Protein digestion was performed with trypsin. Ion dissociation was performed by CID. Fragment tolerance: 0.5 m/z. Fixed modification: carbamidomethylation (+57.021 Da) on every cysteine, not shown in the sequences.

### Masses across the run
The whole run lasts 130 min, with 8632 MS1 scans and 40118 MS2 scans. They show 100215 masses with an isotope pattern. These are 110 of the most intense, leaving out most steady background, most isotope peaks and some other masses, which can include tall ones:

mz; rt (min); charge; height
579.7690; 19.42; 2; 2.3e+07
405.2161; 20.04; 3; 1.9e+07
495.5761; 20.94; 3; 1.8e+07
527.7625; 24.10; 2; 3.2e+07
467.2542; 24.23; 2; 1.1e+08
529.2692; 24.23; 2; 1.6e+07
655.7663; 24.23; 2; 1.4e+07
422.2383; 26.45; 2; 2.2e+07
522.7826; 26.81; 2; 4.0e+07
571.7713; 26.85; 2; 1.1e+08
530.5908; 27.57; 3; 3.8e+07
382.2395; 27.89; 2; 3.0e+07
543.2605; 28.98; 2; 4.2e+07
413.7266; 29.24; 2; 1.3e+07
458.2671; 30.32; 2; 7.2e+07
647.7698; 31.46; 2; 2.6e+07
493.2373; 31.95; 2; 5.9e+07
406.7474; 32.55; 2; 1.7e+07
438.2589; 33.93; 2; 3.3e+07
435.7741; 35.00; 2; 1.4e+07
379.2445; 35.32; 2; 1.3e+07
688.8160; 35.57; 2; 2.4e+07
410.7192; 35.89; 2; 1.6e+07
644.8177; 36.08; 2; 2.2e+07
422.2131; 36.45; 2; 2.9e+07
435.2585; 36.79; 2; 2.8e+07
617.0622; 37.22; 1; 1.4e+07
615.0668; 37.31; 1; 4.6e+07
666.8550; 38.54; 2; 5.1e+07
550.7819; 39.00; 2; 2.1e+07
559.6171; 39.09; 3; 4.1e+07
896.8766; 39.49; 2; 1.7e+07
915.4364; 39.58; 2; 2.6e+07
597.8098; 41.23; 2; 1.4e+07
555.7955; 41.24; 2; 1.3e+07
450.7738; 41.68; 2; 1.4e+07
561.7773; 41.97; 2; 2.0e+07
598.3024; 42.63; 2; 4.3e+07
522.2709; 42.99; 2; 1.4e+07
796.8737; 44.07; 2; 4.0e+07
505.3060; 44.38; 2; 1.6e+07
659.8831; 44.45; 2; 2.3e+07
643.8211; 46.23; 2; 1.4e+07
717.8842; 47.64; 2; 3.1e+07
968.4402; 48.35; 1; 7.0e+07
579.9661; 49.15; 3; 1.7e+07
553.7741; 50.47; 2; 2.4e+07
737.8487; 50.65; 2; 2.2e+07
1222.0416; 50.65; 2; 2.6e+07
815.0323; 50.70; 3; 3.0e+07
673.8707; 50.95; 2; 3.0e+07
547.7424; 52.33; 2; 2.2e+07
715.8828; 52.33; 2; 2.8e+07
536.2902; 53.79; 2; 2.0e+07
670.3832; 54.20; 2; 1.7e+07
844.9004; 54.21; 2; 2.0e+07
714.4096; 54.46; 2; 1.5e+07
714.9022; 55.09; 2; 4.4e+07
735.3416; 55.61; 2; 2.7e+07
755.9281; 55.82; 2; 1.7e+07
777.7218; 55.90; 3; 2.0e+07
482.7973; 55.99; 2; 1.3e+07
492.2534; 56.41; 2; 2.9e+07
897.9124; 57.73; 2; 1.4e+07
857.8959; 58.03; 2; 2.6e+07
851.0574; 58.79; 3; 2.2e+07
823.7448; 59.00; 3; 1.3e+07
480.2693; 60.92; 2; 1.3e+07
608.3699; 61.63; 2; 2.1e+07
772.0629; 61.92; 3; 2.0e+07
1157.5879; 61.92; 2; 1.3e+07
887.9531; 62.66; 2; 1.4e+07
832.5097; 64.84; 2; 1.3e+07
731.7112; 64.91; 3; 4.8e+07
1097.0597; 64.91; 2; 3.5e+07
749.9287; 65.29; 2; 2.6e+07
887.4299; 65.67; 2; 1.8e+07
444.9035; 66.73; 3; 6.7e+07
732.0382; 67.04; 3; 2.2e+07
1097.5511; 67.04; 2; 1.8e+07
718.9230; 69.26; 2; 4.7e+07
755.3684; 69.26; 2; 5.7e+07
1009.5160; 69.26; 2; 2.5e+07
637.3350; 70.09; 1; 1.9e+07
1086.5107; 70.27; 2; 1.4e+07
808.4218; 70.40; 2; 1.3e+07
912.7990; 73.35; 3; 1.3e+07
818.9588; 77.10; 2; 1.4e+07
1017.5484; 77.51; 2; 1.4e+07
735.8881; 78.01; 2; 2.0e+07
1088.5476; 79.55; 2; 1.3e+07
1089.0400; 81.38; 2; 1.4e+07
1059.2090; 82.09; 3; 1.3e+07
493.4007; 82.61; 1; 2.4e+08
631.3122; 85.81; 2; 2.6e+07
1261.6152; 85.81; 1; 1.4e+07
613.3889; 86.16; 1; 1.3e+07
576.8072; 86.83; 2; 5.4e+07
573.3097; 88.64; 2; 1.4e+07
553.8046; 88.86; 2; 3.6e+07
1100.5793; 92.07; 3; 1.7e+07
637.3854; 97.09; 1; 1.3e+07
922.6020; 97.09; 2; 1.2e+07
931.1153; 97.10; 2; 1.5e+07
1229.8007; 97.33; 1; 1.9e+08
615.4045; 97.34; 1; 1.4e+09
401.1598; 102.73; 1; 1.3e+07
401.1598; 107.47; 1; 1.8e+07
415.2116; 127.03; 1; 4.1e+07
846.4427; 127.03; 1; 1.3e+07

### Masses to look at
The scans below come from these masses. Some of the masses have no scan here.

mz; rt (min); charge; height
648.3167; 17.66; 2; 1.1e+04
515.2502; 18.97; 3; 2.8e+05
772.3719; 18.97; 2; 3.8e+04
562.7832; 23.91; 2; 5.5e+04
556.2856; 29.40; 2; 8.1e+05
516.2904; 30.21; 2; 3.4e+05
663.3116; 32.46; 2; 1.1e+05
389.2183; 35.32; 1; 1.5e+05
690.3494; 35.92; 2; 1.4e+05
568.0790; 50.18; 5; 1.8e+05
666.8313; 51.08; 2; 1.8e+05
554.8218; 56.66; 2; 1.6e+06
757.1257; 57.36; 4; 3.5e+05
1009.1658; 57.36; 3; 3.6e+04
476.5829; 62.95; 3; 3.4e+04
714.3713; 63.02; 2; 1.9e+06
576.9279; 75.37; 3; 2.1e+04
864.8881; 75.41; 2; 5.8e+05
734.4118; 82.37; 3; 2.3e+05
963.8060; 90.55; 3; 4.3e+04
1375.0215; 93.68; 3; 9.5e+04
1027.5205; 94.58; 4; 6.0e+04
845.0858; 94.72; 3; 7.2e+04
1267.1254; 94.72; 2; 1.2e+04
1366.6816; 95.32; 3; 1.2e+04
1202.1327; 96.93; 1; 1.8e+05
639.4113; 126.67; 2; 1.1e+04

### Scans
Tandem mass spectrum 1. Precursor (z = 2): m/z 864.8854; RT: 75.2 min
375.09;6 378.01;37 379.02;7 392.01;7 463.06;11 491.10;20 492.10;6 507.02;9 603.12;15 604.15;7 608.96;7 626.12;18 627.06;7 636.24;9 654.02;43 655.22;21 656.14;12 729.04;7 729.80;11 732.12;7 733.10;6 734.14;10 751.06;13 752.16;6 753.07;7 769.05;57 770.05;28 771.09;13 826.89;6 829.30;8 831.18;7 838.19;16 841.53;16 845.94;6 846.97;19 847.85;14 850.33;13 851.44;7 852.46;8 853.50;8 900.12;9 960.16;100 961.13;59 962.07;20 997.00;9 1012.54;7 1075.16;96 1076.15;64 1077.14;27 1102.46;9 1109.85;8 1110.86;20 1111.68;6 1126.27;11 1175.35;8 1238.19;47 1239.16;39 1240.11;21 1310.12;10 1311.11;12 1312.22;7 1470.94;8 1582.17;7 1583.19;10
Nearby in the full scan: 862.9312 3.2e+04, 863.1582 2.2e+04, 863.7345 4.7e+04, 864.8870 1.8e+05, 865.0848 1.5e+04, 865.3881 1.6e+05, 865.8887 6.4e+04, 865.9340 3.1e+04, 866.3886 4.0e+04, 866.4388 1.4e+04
Peaks accounted for: [(375.09, "y(3)"), (378.01, "b(3)"), (379.02, "b(3) isotope"), (463.06, "a(4)"), (491.10, "b(4)"), (492.10, "b(4) isotope"), (603.12, "y(5)"), (604.15, "y(5) isotope"), (626.12, "a(5)"), (654.02, "b(5)"), (655.22, "b(5) isotope"), (732.12, "y(6)"), (734.14, "y(12)^2+"), (751.06, "b(6)-H2O"), (752.16, "b(6)-H2O isotope"), (769.05, "b(6)"), (770.05, "b(6) isotope"), (838.19, "a(7)"), (960.16, "y(8)"), (961.13, "y(8) isotope"), (997.00, "b(8)"), (1075.16, "y(9)"), (1076.15, "y(9) isotope"), (1126.27, "b(9)"), (1238.19, "y(10)"), (1239.16, "y(10) isotope")]
Peptide call: FDDLYDPMEDLDIK, 99%

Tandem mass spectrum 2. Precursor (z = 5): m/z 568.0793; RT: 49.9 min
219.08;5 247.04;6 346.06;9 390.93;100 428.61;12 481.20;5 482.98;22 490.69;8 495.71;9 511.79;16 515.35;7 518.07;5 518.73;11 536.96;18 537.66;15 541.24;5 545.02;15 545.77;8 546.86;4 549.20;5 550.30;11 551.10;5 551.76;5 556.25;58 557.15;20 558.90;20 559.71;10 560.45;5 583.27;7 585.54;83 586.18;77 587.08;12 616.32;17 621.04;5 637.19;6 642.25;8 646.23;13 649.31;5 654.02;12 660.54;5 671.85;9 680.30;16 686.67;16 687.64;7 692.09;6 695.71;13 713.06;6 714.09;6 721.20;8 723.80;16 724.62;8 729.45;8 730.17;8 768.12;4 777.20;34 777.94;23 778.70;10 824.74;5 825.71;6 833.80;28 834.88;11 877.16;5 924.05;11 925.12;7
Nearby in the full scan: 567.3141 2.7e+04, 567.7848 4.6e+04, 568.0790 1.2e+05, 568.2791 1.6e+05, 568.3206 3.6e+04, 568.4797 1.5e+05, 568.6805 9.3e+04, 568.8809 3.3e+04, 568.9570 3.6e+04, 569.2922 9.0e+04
Peaks accounted for: [(495.71, "b(9)^2+"), (586.18, "y(11)^2+"), (646.23, "b(12)^2+"), (649.31, "b(6)"), (695.71, "b(13)^2+"), (723.80, "y(13)^2+"), (730.17, "y(20)^3+"), (777.20, "b(14)^2+"), (833.80, "b(15)^2+"), (924.05, "y(17)^2+")]
Peptide call: ADVHEPEVIVDSVYLPPGPDHNSHGR, 90%

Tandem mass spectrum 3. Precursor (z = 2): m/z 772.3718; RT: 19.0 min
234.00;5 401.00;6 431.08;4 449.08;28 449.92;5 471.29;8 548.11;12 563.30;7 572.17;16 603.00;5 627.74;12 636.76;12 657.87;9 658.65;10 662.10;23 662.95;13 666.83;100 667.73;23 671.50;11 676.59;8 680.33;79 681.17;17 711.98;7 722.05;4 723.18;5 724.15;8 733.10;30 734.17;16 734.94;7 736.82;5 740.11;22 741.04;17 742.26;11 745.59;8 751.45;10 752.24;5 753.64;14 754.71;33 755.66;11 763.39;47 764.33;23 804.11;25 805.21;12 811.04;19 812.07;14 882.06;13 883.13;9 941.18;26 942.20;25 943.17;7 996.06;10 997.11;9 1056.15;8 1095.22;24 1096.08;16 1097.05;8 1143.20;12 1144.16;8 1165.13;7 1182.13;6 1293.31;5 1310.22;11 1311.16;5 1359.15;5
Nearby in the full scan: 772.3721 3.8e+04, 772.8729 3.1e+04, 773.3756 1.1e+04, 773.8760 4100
Peaks accounted for: [(234.00, "y(2)"), (401.00, "b(4)"), (431.08, "y(4)-H2O"), (449.08, "y(4)"), (449.92, "y(4) isotope"), (471.29, "y(9)^2+"), (548.11, "y(5)"), (572.17, "y(11)^2+"), (603.00, "b(6)"), (627.74, "y(12)-H2O^2+"), (636.76, "y(12)^2+"), (662.10, "y(6)"), (662.95, "y(6) isotope"), (680.33, "y(13)^2+"), (711.98, "a(7)"), (722.05, "b(7)-H2O"), (733.10, "y(7)"), (734.17, "y(7) isotope"), (736.82, "y(14)^2+"), (740.11, "b(7)"), (763.39, "precursor-H2O^2+"), (804.11, "y(8)"), (805.21, "y(8) isotope"), (811.04, "b(8)"), (882.06, "b(9)"), (883.13, "b(9) isotope"), (941.18, "y(9)"), (996.06, "b(10)"), (1056.15, "y(10)"), (1095.22, "b(11)"), (1096.08, "b(11) isotope"), (1143.20, "y(11)"), (1144.16, "y(11) isotope"), (1165.13, "b(12)-NH3"), (1182.13, "b(12)"), (1293.31, "b(13)-NH3"), (1310.22, "b(13)"), (1311.16, "b(13) isotope")]
Peptide call: ALSESDHAANVSQSK, 99%

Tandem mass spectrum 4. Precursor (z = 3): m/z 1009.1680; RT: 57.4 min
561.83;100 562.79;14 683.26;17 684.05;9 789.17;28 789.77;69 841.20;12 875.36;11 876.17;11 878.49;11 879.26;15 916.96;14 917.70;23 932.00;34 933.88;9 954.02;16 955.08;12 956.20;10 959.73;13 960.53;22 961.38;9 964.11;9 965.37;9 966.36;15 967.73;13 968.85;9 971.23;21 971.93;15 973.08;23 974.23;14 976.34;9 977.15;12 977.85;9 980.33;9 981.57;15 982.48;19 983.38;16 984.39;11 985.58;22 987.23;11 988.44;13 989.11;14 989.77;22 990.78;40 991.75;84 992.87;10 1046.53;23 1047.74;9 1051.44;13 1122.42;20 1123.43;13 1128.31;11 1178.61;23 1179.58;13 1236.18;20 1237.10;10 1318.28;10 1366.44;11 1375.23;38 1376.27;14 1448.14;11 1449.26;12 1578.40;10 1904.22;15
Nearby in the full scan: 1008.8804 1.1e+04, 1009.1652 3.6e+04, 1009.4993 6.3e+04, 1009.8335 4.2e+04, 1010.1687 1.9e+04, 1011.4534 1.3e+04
Peaks accounted for: [(561.83, "y(11)^2+"), (789.77, "y(15)^2+"), (875.36, "y(17)^2+"), (932.00, "y(18)^2+"), (989.77, "y(19)^2+"), (991.75, "b(17)-H2O^2+"), (1046.53, "y(20)^2+"), (1128.31, "y(21)^2+ or b(20)^2+"), (1178.61, "y(22)^2+"), (1236.18, "y(23)^2+"), (1375.23, "y(25)^2+")]
Peptide call: IYDYDTYNDLGDPDKDPALARPVLGTK, 99%

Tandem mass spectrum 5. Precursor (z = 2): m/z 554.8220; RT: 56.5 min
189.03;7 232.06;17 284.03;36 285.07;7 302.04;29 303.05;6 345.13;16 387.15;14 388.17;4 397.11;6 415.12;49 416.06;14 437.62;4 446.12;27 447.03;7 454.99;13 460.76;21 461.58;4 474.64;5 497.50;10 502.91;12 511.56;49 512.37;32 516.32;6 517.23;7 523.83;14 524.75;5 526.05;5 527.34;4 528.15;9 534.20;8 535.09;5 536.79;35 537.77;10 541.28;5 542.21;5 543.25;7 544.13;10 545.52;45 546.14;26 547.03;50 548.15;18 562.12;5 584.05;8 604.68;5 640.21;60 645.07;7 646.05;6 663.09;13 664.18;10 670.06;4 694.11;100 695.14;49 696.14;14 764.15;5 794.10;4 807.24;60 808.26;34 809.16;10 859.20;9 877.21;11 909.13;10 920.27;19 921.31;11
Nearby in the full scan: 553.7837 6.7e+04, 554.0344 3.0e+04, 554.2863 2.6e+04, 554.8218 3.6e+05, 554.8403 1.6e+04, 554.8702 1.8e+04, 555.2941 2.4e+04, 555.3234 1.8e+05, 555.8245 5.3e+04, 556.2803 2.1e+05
Peaks accounted for: [(189.03, "b(2)"), (232.06, "y(2)"), (284.03, "b(3)-H2O"), (302.04, "b(3)"), (345.13, "y(3)"), (387.15, "a(4)"), (397.11, "b(4)-H2O"), (415.12, "b(4)"), (416.06, "b(4) isotope"), (446.12, "y(4)"), (447.03, "y(4) isotope"), (460.76, "y(8)^2+"), (534.20, "a(5)"), (544.13, "b(5)-H2O"), (545.52, "precursor-H2O^2+"), (547.03, "y(5)"), (548.15, "y(5) isotope"), (562.12, "b(5)"), (663.09, "b(6)"), (694.11, "y(6)"), (695.14, "y(6) isotope"), (764.15, "b(7)"), (807.24, "y(7)"), (808.26, "y(7) isotope"), (877.21, "b(8)"), (920.27, "y(8)"), (921.31, "y(8) isotope")]
Peptide call: TSIIFTTLGR, 99%

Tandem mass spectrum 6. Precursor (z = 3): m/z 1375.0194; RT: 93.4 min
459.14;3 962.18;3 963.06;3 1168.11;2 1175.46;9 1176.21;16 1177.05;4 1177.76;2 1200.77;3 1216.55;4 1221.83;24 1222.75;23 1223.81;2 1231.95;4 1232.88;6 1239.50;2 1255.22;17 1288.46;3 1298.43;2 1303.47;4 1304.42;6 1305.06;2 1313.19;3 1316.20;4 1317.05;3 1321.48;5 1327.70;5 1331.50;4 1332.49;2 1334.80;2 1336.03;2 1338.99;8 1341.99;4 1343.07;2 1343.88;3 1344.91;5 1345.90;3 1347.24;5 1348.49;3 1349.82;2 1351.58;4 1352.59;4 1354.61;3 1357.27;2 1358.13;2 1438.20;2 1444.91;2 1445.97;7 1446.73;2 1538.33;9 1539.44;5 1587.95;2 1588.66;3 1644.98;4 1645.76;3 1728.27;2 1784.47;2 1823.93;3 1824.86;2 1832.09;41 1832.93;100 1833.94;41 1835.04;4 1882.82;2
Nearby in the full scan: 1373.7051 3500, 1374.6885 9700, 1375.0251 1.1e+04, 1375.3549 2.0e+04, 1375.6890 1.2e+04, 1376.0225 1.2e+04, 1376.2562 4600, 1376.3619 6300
Peaks accounted for: [(459.14, "b(4)"), (1175.46, "y(23)^2+"), (1221.83, "y(35)^3+"), (1255.22, "y(36)^3+"), (1538.33, "y(30)^2+"), (1587.95, "y(31)^2+"), (1644.98, "y(32)^2+"), (1832.09, "y(35)^2+")]
Peptide call: VIFVPDYNVSVAELLIPASELSQHISTAGM(ox)EASGTSNMK via the M+1 peak, 45%; alternatively VIFVPDYNVSVAELLIPASELSQHISTAGMEASGTSNM(ox)K via the M+1 peak, 30%; alternatively VIFVPDYN(deam)VSVAELLIPASELSQHISTAGMEASGTSNM(ox)K, 5%

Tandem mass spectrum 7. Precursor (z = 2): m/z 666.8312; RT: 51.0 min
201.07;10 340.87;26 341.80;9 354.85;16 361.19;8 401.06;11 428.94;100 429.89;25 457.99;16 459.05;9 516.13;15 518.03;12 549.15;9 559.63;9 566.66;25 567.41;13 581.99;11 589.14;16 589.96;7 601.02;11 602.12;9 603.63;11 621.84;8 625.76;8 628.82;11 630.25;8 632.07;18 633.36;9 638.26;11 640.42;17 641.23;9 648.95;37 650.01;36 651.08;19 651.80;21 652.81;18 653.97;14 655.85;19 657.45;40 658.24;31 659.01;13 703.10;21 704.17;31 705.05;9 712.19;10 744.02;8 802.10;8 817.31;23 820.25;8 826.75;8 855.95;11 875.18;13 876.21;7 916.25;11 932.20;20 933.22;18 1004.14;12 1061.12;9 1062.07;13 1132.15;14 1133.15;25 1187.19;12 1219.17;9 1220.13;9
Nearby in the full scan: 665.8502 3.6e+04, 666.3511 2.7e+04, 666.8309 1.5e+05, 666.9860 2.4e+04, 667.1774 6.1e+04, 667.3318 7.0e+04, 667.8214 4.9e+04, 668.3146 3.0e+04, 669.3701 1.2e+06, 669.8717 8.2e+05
Peaks accounted for: [(201.07, "b(2)"), (401.06, "b(4)"), (516.13, "b(5)"), (518.03, "y(4)"), (566.66, "y(10)^2+"), (589.14, "y(5)"), (589.96, "y(5) isotope"), (657.45, "precursor-H2O^2+"), (704.17, "y(6)"), (705.05, "y(6) isotope"), (744.02, "b(7)"), (817.31, "y(7)"), (916.25, "a(9)"), (932.20, "y(8)")]
Peptide call: ISAEDLDAELEK, 99%

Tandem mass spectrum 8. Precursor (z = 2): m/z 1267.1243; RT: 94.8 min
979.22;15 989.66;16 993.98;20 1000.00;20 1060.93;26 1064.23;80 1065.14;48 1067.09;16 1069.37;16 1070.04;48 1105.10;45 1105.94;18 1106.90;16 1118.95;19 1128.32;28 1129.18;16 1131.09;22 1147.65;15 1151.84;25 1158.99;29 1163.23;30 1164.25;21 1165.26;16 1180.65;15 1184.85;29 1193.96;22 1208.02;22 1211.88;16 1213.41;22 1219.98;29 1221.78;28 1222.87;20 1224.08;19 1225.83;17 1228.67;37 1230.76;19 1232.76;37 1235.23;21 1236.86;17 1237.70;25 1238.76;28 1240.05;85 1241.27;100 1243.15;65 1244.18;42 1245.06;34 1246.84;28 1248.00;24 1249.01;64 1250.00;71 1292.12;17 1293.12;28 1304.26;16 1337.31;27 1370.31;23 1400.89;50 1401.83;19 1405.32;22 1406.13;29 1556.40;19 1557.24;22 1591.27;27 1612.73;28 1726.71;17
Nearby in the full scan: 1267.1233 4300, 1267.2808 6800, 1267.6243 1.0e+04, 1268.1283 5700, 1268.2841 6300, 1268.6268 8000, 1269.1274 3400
Peaks accounted for: [(1064.23, "y(10)"), (1065.14, "y(10) isotope"), (1128.32, "b(10)"), (1129.18, "b(10) isotope"), (1163.23, "y(11)"), (1164.25, "y(11) isotope"), (1241.27, "b(11)"), (1370.31, "b(12)"), (1405.32, "y(13)"), (1556.40, "b(14)"), (1557.24, "b(14) isotope")]
Peptide call: NLDETVLDEVIEVSSEEAIETAK, 60%

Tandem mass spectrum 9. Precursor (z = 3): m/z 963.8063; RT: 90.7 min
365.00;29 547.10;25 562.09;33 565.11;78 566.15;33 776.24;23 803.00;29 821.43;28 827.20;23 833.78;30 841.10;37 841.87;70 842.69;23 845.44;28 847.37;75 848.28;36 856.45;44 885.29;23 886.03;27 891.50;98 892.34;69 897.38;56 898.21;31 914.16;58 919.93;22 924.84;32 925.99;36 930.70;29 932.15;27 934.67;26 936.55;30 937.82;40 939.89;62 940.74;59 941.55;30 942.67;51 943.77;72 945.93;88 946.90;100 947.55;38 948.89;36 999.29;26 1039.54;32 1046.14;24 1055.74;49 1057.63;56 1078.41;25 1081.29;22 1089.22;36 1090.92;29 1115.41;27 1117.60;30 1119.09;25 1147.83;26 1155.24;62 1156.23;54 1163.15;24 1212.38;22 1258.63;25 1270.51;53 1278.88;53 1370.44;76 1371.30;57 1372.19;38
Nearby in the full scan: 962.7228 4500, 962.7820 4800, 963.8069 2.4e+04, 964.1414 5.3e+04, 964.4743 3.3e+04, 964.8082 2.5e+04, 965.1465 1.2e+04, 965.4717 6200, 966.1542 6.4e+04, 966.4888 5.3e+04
Peaks accounted for: [(562.09, "y(5)"), (776.24, "y(7) or b(16)-H2O^2+"), (847.37, "y(8)"), (848.28, "y(8) isotope"), (1057.63, "b(21)^2+")]
Peptide call: TVPPAVPGIM(ox)FLSGGQSEEEATLNLNAM, 55%

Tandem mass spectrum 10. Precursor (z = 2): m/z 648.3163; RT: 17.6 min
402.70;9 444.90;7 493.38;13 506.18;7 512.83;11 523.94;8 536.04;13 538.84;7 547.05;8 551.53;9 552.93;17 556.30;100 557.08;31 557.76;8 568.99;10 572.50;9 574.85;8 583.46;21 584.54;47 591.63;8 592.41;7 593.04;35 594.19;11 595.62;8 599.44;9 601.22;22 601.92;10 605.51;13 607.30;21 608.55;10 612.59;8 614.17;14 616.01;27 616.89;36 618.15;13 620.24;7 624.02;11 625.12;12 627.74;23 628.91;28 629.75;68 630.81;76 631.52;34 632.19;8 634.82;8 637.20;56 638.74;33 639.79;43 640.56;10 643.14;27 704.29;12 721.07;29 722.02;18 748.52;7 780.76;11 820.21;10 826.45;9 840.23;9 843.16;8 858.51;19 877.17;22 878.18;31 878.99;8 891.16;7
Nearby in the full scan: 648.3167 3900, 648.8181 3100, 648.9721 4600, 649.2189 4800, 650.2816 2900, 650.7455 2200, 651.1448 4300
Peaks accounted for: [(506.18, "y(6)"), (556.30, "y(12)^2+"), (593.04, "y(7)"), (594.19, "y(7) isotope"), (721.07, "y(8)"), (820.21, "y(9)"), (877.17, "y(10)")]
Peptide call: LASM(ox)GVQSGASSGK, 99%

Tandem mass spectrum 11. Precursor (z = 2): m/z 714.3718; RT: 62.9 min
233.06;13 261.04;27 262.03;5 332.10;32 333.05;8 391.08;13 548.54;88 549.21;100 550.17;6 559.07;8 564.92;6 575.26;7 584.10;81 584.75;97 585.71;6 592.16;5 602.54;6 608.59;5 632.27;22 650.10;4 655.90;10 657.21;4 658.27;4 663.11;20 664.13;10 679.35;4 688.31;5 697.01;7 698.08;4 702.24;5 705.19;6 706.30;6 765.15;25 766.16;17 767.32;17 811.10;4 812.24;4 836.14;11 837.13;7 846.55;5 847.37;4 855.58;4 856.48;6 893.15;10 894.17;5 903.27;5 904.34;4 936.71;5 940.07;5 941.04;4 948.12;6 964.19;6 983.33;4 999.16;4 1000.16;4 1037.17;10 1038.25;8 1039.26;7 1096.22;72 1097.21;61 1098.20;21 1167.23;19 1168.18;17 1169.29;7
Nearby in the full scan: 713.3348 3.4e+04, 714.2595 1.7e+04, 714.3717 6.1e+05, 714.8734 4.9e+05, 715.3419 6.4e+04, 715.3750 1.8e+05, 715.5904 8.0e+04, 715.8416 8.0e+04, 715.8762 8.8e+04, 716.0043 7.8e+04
Peaks accounted for: [(233.06, "a(2)"), (261.04, "b(2)"), (332.10, "b(3)"), (391.08, "y(3)"), (549.21, "y(9)^2+"), (584.75, "y(10)^2+"), (592.16, "b(5)"), (650.10, "y(5)-H2O"), (663.11, "b(6)"), (664.13, "b(6) isotope"), (705.19, "precursor-H2O^2+"), (765.15, "y(6)"), (836.14, "y(7)"), (837.13, "y(7) isotope"), (999.16, "y(8)"), (1037.17, "b(9)"), (1096.22, "y(9)"), (1097.21, "y(9) isotope"), (1167.23, "y(10)"), (1168.18, "y(10) isotope")]
Peptide call: LFAPYAPNYPFK, 99%

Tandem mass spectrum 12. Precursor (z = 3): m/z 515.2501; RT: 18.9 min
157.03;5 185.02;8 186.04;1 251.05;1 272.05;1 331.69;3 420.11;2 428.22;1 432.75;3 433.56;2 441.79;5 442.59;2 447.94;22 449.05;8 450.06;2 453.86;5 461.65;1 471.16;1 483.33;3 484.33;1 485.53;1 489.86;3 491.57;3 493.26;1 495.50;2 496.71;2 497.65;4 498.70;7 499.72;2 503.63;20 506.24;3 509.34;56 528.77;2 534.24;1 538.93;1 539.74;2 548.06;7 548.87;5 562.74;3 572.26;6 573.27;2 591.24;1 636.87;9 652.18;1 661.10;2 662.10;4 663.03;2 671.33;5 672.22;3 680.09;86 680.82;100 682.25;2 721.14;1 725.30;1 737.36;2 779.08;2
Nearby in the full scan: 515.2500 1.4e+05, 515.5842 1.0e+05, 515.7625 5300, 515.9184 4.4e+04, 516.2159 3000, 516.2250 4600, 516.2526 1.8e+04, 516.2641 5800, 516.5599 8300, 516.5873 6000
Same neutral mass as scan 3, at another charge and at about the same time. Shared peaks include scan 3's y(6), y(11)^2+, y(12)^2+ and y(13)^2+.
Peaks accounted for: [(157.03, "a(2)"), (185.02, "b(2)"), (331.69, "y(6)^2+"), (441.79, "b(9)^2+"), (447.94, "y(13)-H2O^3+"), (498.70, "b(10)^2+"), (509.34, "precursor-H2O^3+"), (572.26, "y(11)^2+"), (636.87, "y(12)^2+"), (662.10, "y(6)"), (663.03, "y(6) isotope"), (680.09, "y(13)^2+")]
Peptide call: ALSESDHAANVSQSK, 99%

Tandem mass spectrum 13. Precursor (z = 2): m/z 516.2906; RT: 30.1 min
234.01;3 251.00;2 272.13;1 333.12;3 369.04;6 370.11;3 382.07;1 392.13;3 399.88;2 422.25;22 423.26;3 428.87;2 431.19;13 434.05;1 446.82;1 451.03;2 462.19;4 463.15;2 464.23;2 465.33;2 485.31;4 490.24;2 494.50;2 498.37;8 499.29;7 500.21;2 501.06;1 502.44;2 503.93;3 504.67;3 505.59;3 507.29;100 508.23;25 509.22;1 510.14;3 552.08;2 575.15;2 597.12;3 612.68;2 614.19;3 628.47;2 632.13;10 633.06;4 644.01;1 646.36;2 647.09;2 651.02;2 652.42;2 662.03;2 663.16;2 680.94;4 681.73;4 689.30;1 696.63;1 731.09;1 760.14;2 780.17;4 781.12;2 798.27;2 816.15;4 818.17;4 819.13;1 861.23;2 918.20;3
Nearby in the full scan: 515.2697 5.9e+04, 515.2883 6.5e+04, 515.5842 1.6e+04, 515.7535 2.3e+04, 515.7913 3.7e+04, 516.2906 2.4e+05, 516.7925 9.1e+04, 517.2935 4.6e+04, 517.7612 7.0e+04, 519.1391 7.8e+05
Peaks accounted for: [(234.01, "y(2)"), (333.12, "y(3)"), (422.25, "y(8)-H2O^2+"), (431.19, "y(8)^2+"), (462.19, "y(4)"), (463.15, "y(4) isotope"), (507.29, "precursor-H2O^2+"), (575.15, "y(5)"), (614.19, "y(6)-H2O"), (632.13, "y(6)"), (633.06, "y(6) isotope"), (780.17, "b(8)-H2O"), (781.12, "b(8)-H2O isotope")]
Peptide call: LGTQGLEVSK, 99%

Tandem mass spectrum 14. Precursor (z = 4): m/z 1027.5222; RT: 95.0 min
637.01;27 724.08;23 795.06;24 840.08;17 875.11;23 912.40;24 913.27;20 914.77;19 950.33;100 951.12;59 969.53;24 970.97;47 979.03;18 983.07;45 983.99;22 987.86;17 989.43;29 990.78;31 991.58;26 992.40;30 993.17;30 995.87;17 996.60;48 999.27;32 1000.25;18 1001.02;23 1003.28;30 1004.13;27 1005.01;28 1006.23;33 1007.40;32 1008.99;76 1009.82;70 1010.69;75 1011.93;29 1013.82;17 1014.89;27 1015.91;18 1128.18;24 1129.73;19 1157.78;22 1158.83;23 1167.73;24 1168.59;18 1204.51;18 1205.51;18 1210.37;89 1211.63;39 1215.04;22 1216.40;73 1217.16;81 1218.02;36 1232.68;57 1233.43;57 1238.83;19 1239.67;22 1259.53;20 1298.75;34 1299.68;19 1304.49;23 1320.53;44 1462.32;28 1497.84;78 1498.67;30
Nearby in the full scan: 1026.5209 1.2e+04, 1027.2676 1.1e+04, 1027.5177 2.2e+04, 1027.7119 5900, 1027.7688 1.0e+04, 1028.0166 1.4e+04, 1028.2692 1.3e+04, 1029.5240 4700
Peaks accounted for: [(1167.73, "y(23)^2+"), (1298.75, "y(37)^3+"), (1304.49, "b(12)"), (1462.32, "b(27)^2+"), (1497.84, "b(28)^2+")]
Peptide call: VIFVPDYNVSVAELLIPASELSQHISTAGMEASGTSNMK via the M+1 peak, 40%; alternatively VVFIPDYNVSVAELLIPASELSQHISTAGMEASGTSNMK via the M+1 peak, 20%

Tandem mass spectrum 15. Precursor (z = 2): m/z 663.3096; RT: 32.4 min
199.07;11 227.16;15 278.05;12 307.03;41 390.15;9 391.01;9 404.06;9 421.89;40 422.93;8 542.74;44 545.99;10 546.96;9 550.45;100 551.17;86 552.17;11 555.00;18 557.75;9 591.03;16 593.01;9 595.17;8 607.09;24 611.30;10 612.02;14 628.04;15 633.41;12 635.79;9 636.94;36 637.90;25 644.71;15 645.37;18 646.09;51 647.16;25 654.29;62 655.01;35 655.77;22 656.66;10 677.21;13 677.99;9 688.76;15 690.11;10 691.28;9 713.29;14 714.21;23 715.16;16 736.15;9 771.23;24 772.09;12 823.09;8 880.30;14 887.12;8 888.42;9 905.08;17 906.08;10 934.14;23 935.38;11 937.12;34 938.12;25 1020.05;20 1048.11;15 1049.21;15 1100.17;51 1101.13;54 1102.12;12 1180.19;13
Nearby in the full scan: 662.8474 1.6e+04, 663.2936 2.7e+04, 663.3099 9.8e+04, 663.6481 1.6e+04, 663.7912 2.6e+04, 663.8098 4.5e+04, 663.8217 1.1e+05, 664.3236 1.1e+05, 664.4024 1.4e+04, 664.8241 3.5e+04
Peaks accounted for: [(278.05, "b(2)"), (545.99, "y(5)"), (555.00, "b(4)"), (595.17, "b(5)-NH3"), (612.02, "b(5)"), (654.29, "precursor-H2O^2+"), (655.01, "precursor-NH3^2+"), (714.21, "y(7)"), (771.23, "y(8)"), (772.09, "y(8) isotope"), (934.14, "y(9) or b(9)-NH3"), (1048.11, "b(10)-H2O or y(10)")]
Peptide call: NYNYGPAGNDIK, 60%

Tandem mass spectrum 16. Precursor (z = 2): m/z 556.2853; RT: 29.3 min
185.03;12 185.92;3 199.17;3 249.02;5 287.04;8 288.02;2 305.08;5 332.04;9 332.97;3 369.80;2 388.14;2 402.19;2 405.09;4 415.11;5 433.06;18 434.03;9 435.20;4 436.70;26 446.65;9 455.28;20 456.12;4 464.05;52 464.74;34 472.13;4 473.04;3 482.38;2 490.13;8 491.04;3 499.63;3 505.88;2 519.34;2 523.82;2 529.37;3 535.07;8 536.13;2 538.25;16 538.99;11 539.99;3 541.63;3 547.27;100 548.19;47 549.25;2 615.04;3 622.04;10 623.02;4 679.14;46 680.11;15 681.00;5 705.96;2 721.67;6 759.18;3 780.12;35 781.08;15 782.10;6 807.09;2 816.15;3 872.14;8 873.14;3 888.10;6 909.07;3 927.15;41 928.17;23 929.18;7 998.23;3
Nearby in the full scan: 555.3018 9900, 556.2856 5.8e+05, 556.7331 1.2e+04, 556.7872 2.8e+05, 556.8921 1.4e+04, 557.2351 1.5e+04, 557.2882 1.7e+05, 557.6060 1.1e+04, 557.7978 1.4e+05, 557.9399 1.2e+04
Peaks accounted for: [(185.03, "b(2)"), (287.04, "y(3)-H2O"), (305.08, "y(3)"), (332.04, "b(3)"), (405.09, "a(4)"), (415.11, "b(4)-H2O"), (433.06, "b(4)"), (434.03, "y(4)"), (455.28, "y(9)-H2O^2+"), (464.05, "y(9)^2+"), (472.13, "b(5)-H2O"), (490.13, "b(5)"), (491.04, "b(5) isotope"), (499.63, "y(10)^2+"), (535.07, "y(5)"), (536.13, "y(5) isotope"), (547.27, "precursor-H2O^2+"), (622.04, "y(6)"), (623.02, "y(6) isotope"), (679.14, "y(7)"), (680.11, "y(7) isotope"), (780.12, "y(8)"), (781.08, "y(8) isotope"), (927.15, "y(9)"), (928.17, "y(9) isotope"), (998.23, "y(10)")]
Peptide call: LAFTGSTETGK, 70%; alternatively IAFTGSTETGK, 30%

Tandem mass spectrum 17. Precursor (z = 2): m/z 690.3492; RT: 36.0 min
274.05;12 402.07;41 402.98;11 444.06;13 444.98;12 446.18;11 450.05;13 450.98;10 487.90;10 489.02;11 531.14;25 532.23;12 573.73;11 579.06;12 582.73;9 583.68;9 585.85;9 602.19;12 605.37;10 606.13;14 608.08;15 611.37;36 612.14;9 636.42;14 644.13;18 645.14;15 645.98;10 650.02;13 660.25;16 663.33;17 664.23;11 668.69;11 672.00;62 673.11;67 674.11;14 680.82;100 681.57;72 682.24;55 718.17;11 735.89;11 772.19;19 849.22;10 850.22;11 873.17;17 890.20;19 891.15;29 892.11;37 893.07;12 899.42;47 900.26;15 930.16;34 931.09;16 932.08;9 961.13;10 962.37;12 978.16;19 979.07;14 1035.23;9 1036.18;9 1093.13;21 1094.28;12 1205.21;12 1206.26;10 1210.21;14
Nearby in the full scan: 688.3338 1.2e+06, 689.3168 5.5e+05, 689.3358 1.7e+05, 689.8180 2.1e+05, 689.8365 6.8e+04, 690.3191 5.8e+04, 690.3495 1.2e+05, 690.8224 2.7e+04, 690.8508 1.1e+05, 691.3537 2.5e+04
Peaks accounted for: [(274.05, "y(2)"), (402.07, "y(4)"), (402.98, "y(4) isotope"), (450.05, "b(4)"), (489.02, "b(5)-H2O"), (531.14, "y(5)"), (608.08, "b(6)"), (611.37, "y(11)^2+"), (644.13, "y(6)"), (681.57, "precursor-H2O^2+"), (682.24, "precursor-NH3^2+"), (718.17, "b(7)-H2O"), (772.19, "y(7)"), (849.22, "b(8)"), (873.17, "y(8)"), (930.16, "y(9)"), (931.09, "y(9) isotope"), (961.13, "b(9)-NH3"), (978.16, "b(9)"), (979.07, "b(9) isotope"), (1035.23, "b(10)"), (1205.21, "b(12)"), (1206.26, "b(12) isotope")]
Peptide call: ASQYGTQLEGAVR, 99%

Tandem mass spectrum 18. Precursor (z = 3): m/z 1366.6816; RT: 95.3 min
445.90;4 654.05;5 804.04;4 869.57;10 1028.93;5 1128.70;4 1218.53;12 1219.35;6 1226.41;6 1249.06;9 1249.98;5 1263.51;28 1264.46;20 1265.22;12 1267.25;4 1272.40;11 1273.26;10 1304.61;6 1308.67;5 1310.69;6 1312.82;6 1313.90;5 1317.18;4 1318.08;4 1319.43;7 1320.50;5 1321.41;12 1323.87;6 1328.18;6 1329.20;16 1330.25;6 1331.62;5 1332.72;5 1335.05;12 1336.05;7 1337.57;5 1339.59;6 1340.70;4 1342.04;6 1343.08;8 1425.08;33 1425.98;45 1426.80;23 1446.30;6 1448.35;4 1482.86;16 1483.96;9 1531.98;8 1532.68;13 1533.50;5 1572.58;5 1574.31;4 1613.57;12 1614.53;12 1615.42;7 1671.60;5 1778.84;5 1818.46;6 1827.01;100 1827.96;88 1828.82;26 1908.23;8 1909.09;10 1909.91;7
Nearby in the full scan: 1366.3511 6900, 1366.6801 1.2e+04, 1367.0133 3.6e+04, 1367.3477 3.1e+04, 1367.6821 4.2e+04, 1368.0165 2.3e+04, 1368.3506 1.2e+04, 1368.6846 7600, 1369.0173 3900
Peaks accounted for: [(869.57, "y(16)^2+"), (1028.93, "y(19)^2+"), (1218.53, "y(34)^3+"), (1263.51, "y(24)^2+"), (1308.67, "y(12)-H2O"), (1425.08, "y(27)^2+"), (1482.86, "y(28)^2+"), (1532.68, "y(29)^2+"), (1613.57, "y(30)^2+"), (1827.01, "y(34)^2+")]
Peptide call: NPAYPDTLYVDPLIGPDTVSTMPDQALLAFIDHGTPSR, 90%

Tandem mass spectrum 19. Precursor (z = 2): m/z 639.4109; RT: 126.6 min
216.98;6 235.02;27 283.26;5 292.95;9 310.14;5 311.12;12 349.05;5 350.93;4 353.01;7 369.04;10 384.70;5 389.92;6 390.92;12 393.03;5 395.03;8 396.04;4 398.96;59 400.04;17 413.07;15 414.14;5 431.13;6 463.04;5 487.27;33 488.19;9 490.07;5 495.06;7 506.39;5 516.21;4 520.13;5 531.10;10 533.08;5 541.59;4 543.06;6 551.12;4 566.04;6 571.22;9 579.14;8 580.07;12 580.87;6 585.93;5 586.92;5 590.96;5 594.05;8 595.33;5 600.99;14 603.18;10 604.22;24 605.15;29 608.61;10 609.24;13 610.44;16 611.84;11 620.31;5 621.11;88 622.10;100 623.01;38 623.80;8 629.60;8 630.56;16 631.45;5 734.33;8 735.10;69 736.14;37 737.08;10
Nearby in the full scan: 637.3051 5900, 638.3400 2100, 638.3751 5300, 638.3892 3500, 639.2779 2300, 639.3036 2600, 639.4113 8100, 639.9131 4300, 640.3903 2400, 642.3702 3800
Peaks accounted for: none
Peptide call: unknown

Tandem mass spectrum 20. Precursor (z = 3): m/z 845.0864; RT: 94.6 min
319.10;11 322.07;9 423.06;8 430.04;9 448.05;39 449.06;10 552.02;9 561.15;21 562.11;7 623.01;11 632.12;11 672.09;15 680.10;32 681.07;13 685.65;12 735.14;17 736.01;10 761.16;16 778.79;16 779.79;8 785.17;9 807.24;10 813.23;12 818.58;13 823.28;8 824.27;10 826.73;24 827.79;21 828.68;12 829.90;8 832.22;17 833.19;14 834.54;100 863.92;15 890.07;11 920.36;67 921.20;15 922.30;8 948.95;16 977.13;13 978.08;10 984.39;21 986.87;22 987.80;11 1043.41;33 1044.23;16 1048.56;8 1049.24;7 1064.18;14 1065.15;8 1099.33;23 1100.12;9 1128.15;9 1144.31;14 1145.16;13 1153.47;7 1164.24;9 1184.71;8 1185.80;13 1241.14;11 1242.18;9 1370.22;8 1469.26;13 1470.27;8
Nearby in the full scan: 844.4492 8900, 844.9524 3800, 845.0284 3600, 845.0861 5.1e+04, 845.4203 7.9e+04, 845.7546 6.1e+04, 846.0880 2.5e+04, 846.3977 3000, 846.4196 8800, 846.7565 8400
Peaks accounted for: [(319.10, "y(3)"), (430.04, "y(4)-H2O"), (448.05, "y(4)"), (449.06, "y(4) isotope"), (561.15, "y(5)"), (562.11, "y(5) isotope"), (632.12, "y(6)"), (672.09, "b(6)"), (685.65, "b(12)^2+"), (735.14, "b(13)^2+"), (761.16, "y(7)"), (778.79, "b(14)^2+"), (785.17, "b(7)"), (813.23, "b(15)-H2O^2+"), (977.13, "y(9)"), (986.87, "b(18)^2+"), (1043.41, "b(19)^2+"), (1064.18, "y(10)"), (1065.15, "y(10) isotope"), (1153.47, "y(21)^2+"), (1184.71, "b(22)-H2O^2+")]
Peptide call: NLDETVLDEVIEVSSEEAIETAK, 99%

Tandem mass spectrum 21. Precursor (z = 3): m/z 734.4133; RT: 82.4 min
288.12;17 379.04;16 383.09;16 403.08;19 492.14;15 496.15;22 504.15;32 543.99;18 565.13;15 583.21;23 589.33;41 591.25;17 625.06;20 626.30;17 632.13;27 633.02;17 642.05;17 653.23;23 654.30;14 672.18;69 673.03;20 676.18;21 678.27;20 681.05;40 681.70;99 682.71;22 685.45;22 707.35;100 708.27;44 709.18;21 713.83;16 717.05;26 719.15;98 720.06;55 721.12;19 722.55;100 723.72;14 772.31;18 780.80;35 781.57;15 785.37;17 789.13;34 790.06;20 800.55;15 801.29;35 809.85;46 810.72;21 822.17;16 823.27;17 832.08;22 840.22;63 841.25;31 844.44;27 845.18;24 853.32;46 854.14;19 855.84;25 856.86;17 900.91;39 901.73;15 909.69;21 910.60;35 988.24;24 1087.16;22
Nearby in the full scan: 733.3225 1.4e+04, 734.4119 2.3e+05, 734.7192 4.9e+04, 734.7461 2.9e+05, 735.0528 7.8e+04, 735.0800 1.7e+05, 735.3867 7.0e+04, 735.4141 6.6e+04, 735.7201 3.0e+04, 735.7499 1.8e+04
Peaks accounted for: none
Peptide call: no reliable match

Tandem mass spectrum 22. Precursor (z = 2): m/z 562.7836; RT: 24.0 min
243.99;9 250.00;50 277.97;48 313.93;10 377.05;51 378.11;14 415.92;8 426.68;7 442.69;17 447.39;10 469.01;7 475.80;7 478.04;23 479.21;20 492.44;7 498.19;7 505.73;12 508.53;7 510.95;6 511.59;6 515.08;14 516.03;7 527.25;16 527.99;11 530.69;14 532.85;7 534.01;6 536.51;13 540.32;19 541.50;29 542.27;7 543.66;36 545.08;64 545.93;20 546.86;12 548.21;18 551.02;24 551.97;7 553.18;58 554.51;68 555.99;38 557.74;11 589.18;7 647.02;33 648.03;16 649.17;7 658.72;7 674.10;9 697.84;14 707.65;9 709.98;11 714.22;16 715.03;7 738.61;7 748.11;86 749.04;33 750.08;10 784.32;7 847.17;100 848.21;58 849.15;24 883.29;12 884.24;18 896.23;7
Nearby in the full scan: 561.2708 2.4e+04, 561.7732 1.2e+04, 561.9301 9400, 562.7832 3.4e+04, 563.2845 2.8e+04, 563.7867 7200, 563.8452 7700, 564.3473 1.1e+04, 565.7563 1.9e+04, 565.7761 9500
Peaks accounted for: [(250.00, "a(2)"), (277.97, "b(2)"), (377.05, "b(3)"), (378.11, "b(3) isotope"), (478.04, "b(4)"), (505.73, "y(9)^2+"), (554.51, "precursor-NH3^2+"), (647.02, "y(6)"), (648.03, "y(6) isotope"), (748.11, "y(7)"), (749.04, "y(7) isotope"), (847.17, "y(8)"), (848.21, "y(8) isotope")]
Peptide call: NYVTGNTVEK, 65%

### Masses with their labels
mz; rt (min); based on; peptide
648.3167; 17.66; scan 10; LASM(ox)GVQSGASSGK
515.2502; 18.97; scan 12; ALSESDHAANVSQSK
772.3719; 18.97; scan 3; ALSESDHAANVSQSK
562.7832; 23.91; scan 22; NYVTGNTVEK (uncertain)
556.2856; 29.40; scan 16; LAFTGSTETGK (I or L uncertain)
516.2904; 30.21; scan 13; LGTQGLEVSK
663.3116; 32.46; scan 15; NYNYGPAGNDIK (uncertain)
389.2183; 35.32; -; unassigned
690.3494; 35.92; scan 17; ASQYGTQLEGAVR
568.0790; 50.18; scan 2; ADVHEPEVIVDSVYLPPGPDHNSHGR
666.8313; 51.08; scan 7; ISAEDLDAELEK
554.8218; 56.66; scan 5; TSIIFTTLGR
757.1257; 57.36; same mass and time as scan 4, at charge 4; IYDYDTYNDLGDPDKDPALARPVLGTK
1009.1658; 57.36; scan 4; IYDYDTYNDLGDPDKDPALARPVLGTK
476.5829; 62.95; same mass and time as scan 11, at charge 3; LFAPYAPNYPFK
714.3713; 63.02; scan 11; LFAPYAPNYPFK
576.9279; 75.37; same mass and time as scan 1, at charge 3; FDDLYDPMEDLDIK
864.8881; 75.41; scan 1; FDDLYDPMEDLDIK
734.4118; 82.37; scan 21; unassigned
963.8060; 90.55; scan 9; TVPPAVPGIM(ox)FLSGGQSEEEATLNLNAM (uncertain)
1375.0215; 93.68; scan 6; VIFVPDYNVSVAELLIPASELSQHISTAGM(ox)EASGTSNMK via the M+1 peak (modification uncertain)
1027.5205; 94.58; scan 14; VIFVPDYNVSVAELLIPASELSQHISTAGMEASGTSNMK via the M+1 peak (only a guess)
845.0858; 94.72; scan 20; NLDETVLDEVIEVSSEEAIETAK
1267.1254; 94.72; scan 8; NLDETVLDEVIEVSSEEAIETAK (uncertain)
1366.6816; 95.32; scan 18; NPAYPDTLYVDPLIGPDTVSTMPDQALLAFIDHGTPSR
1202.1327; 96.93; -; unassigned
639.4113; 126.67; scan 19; unassigned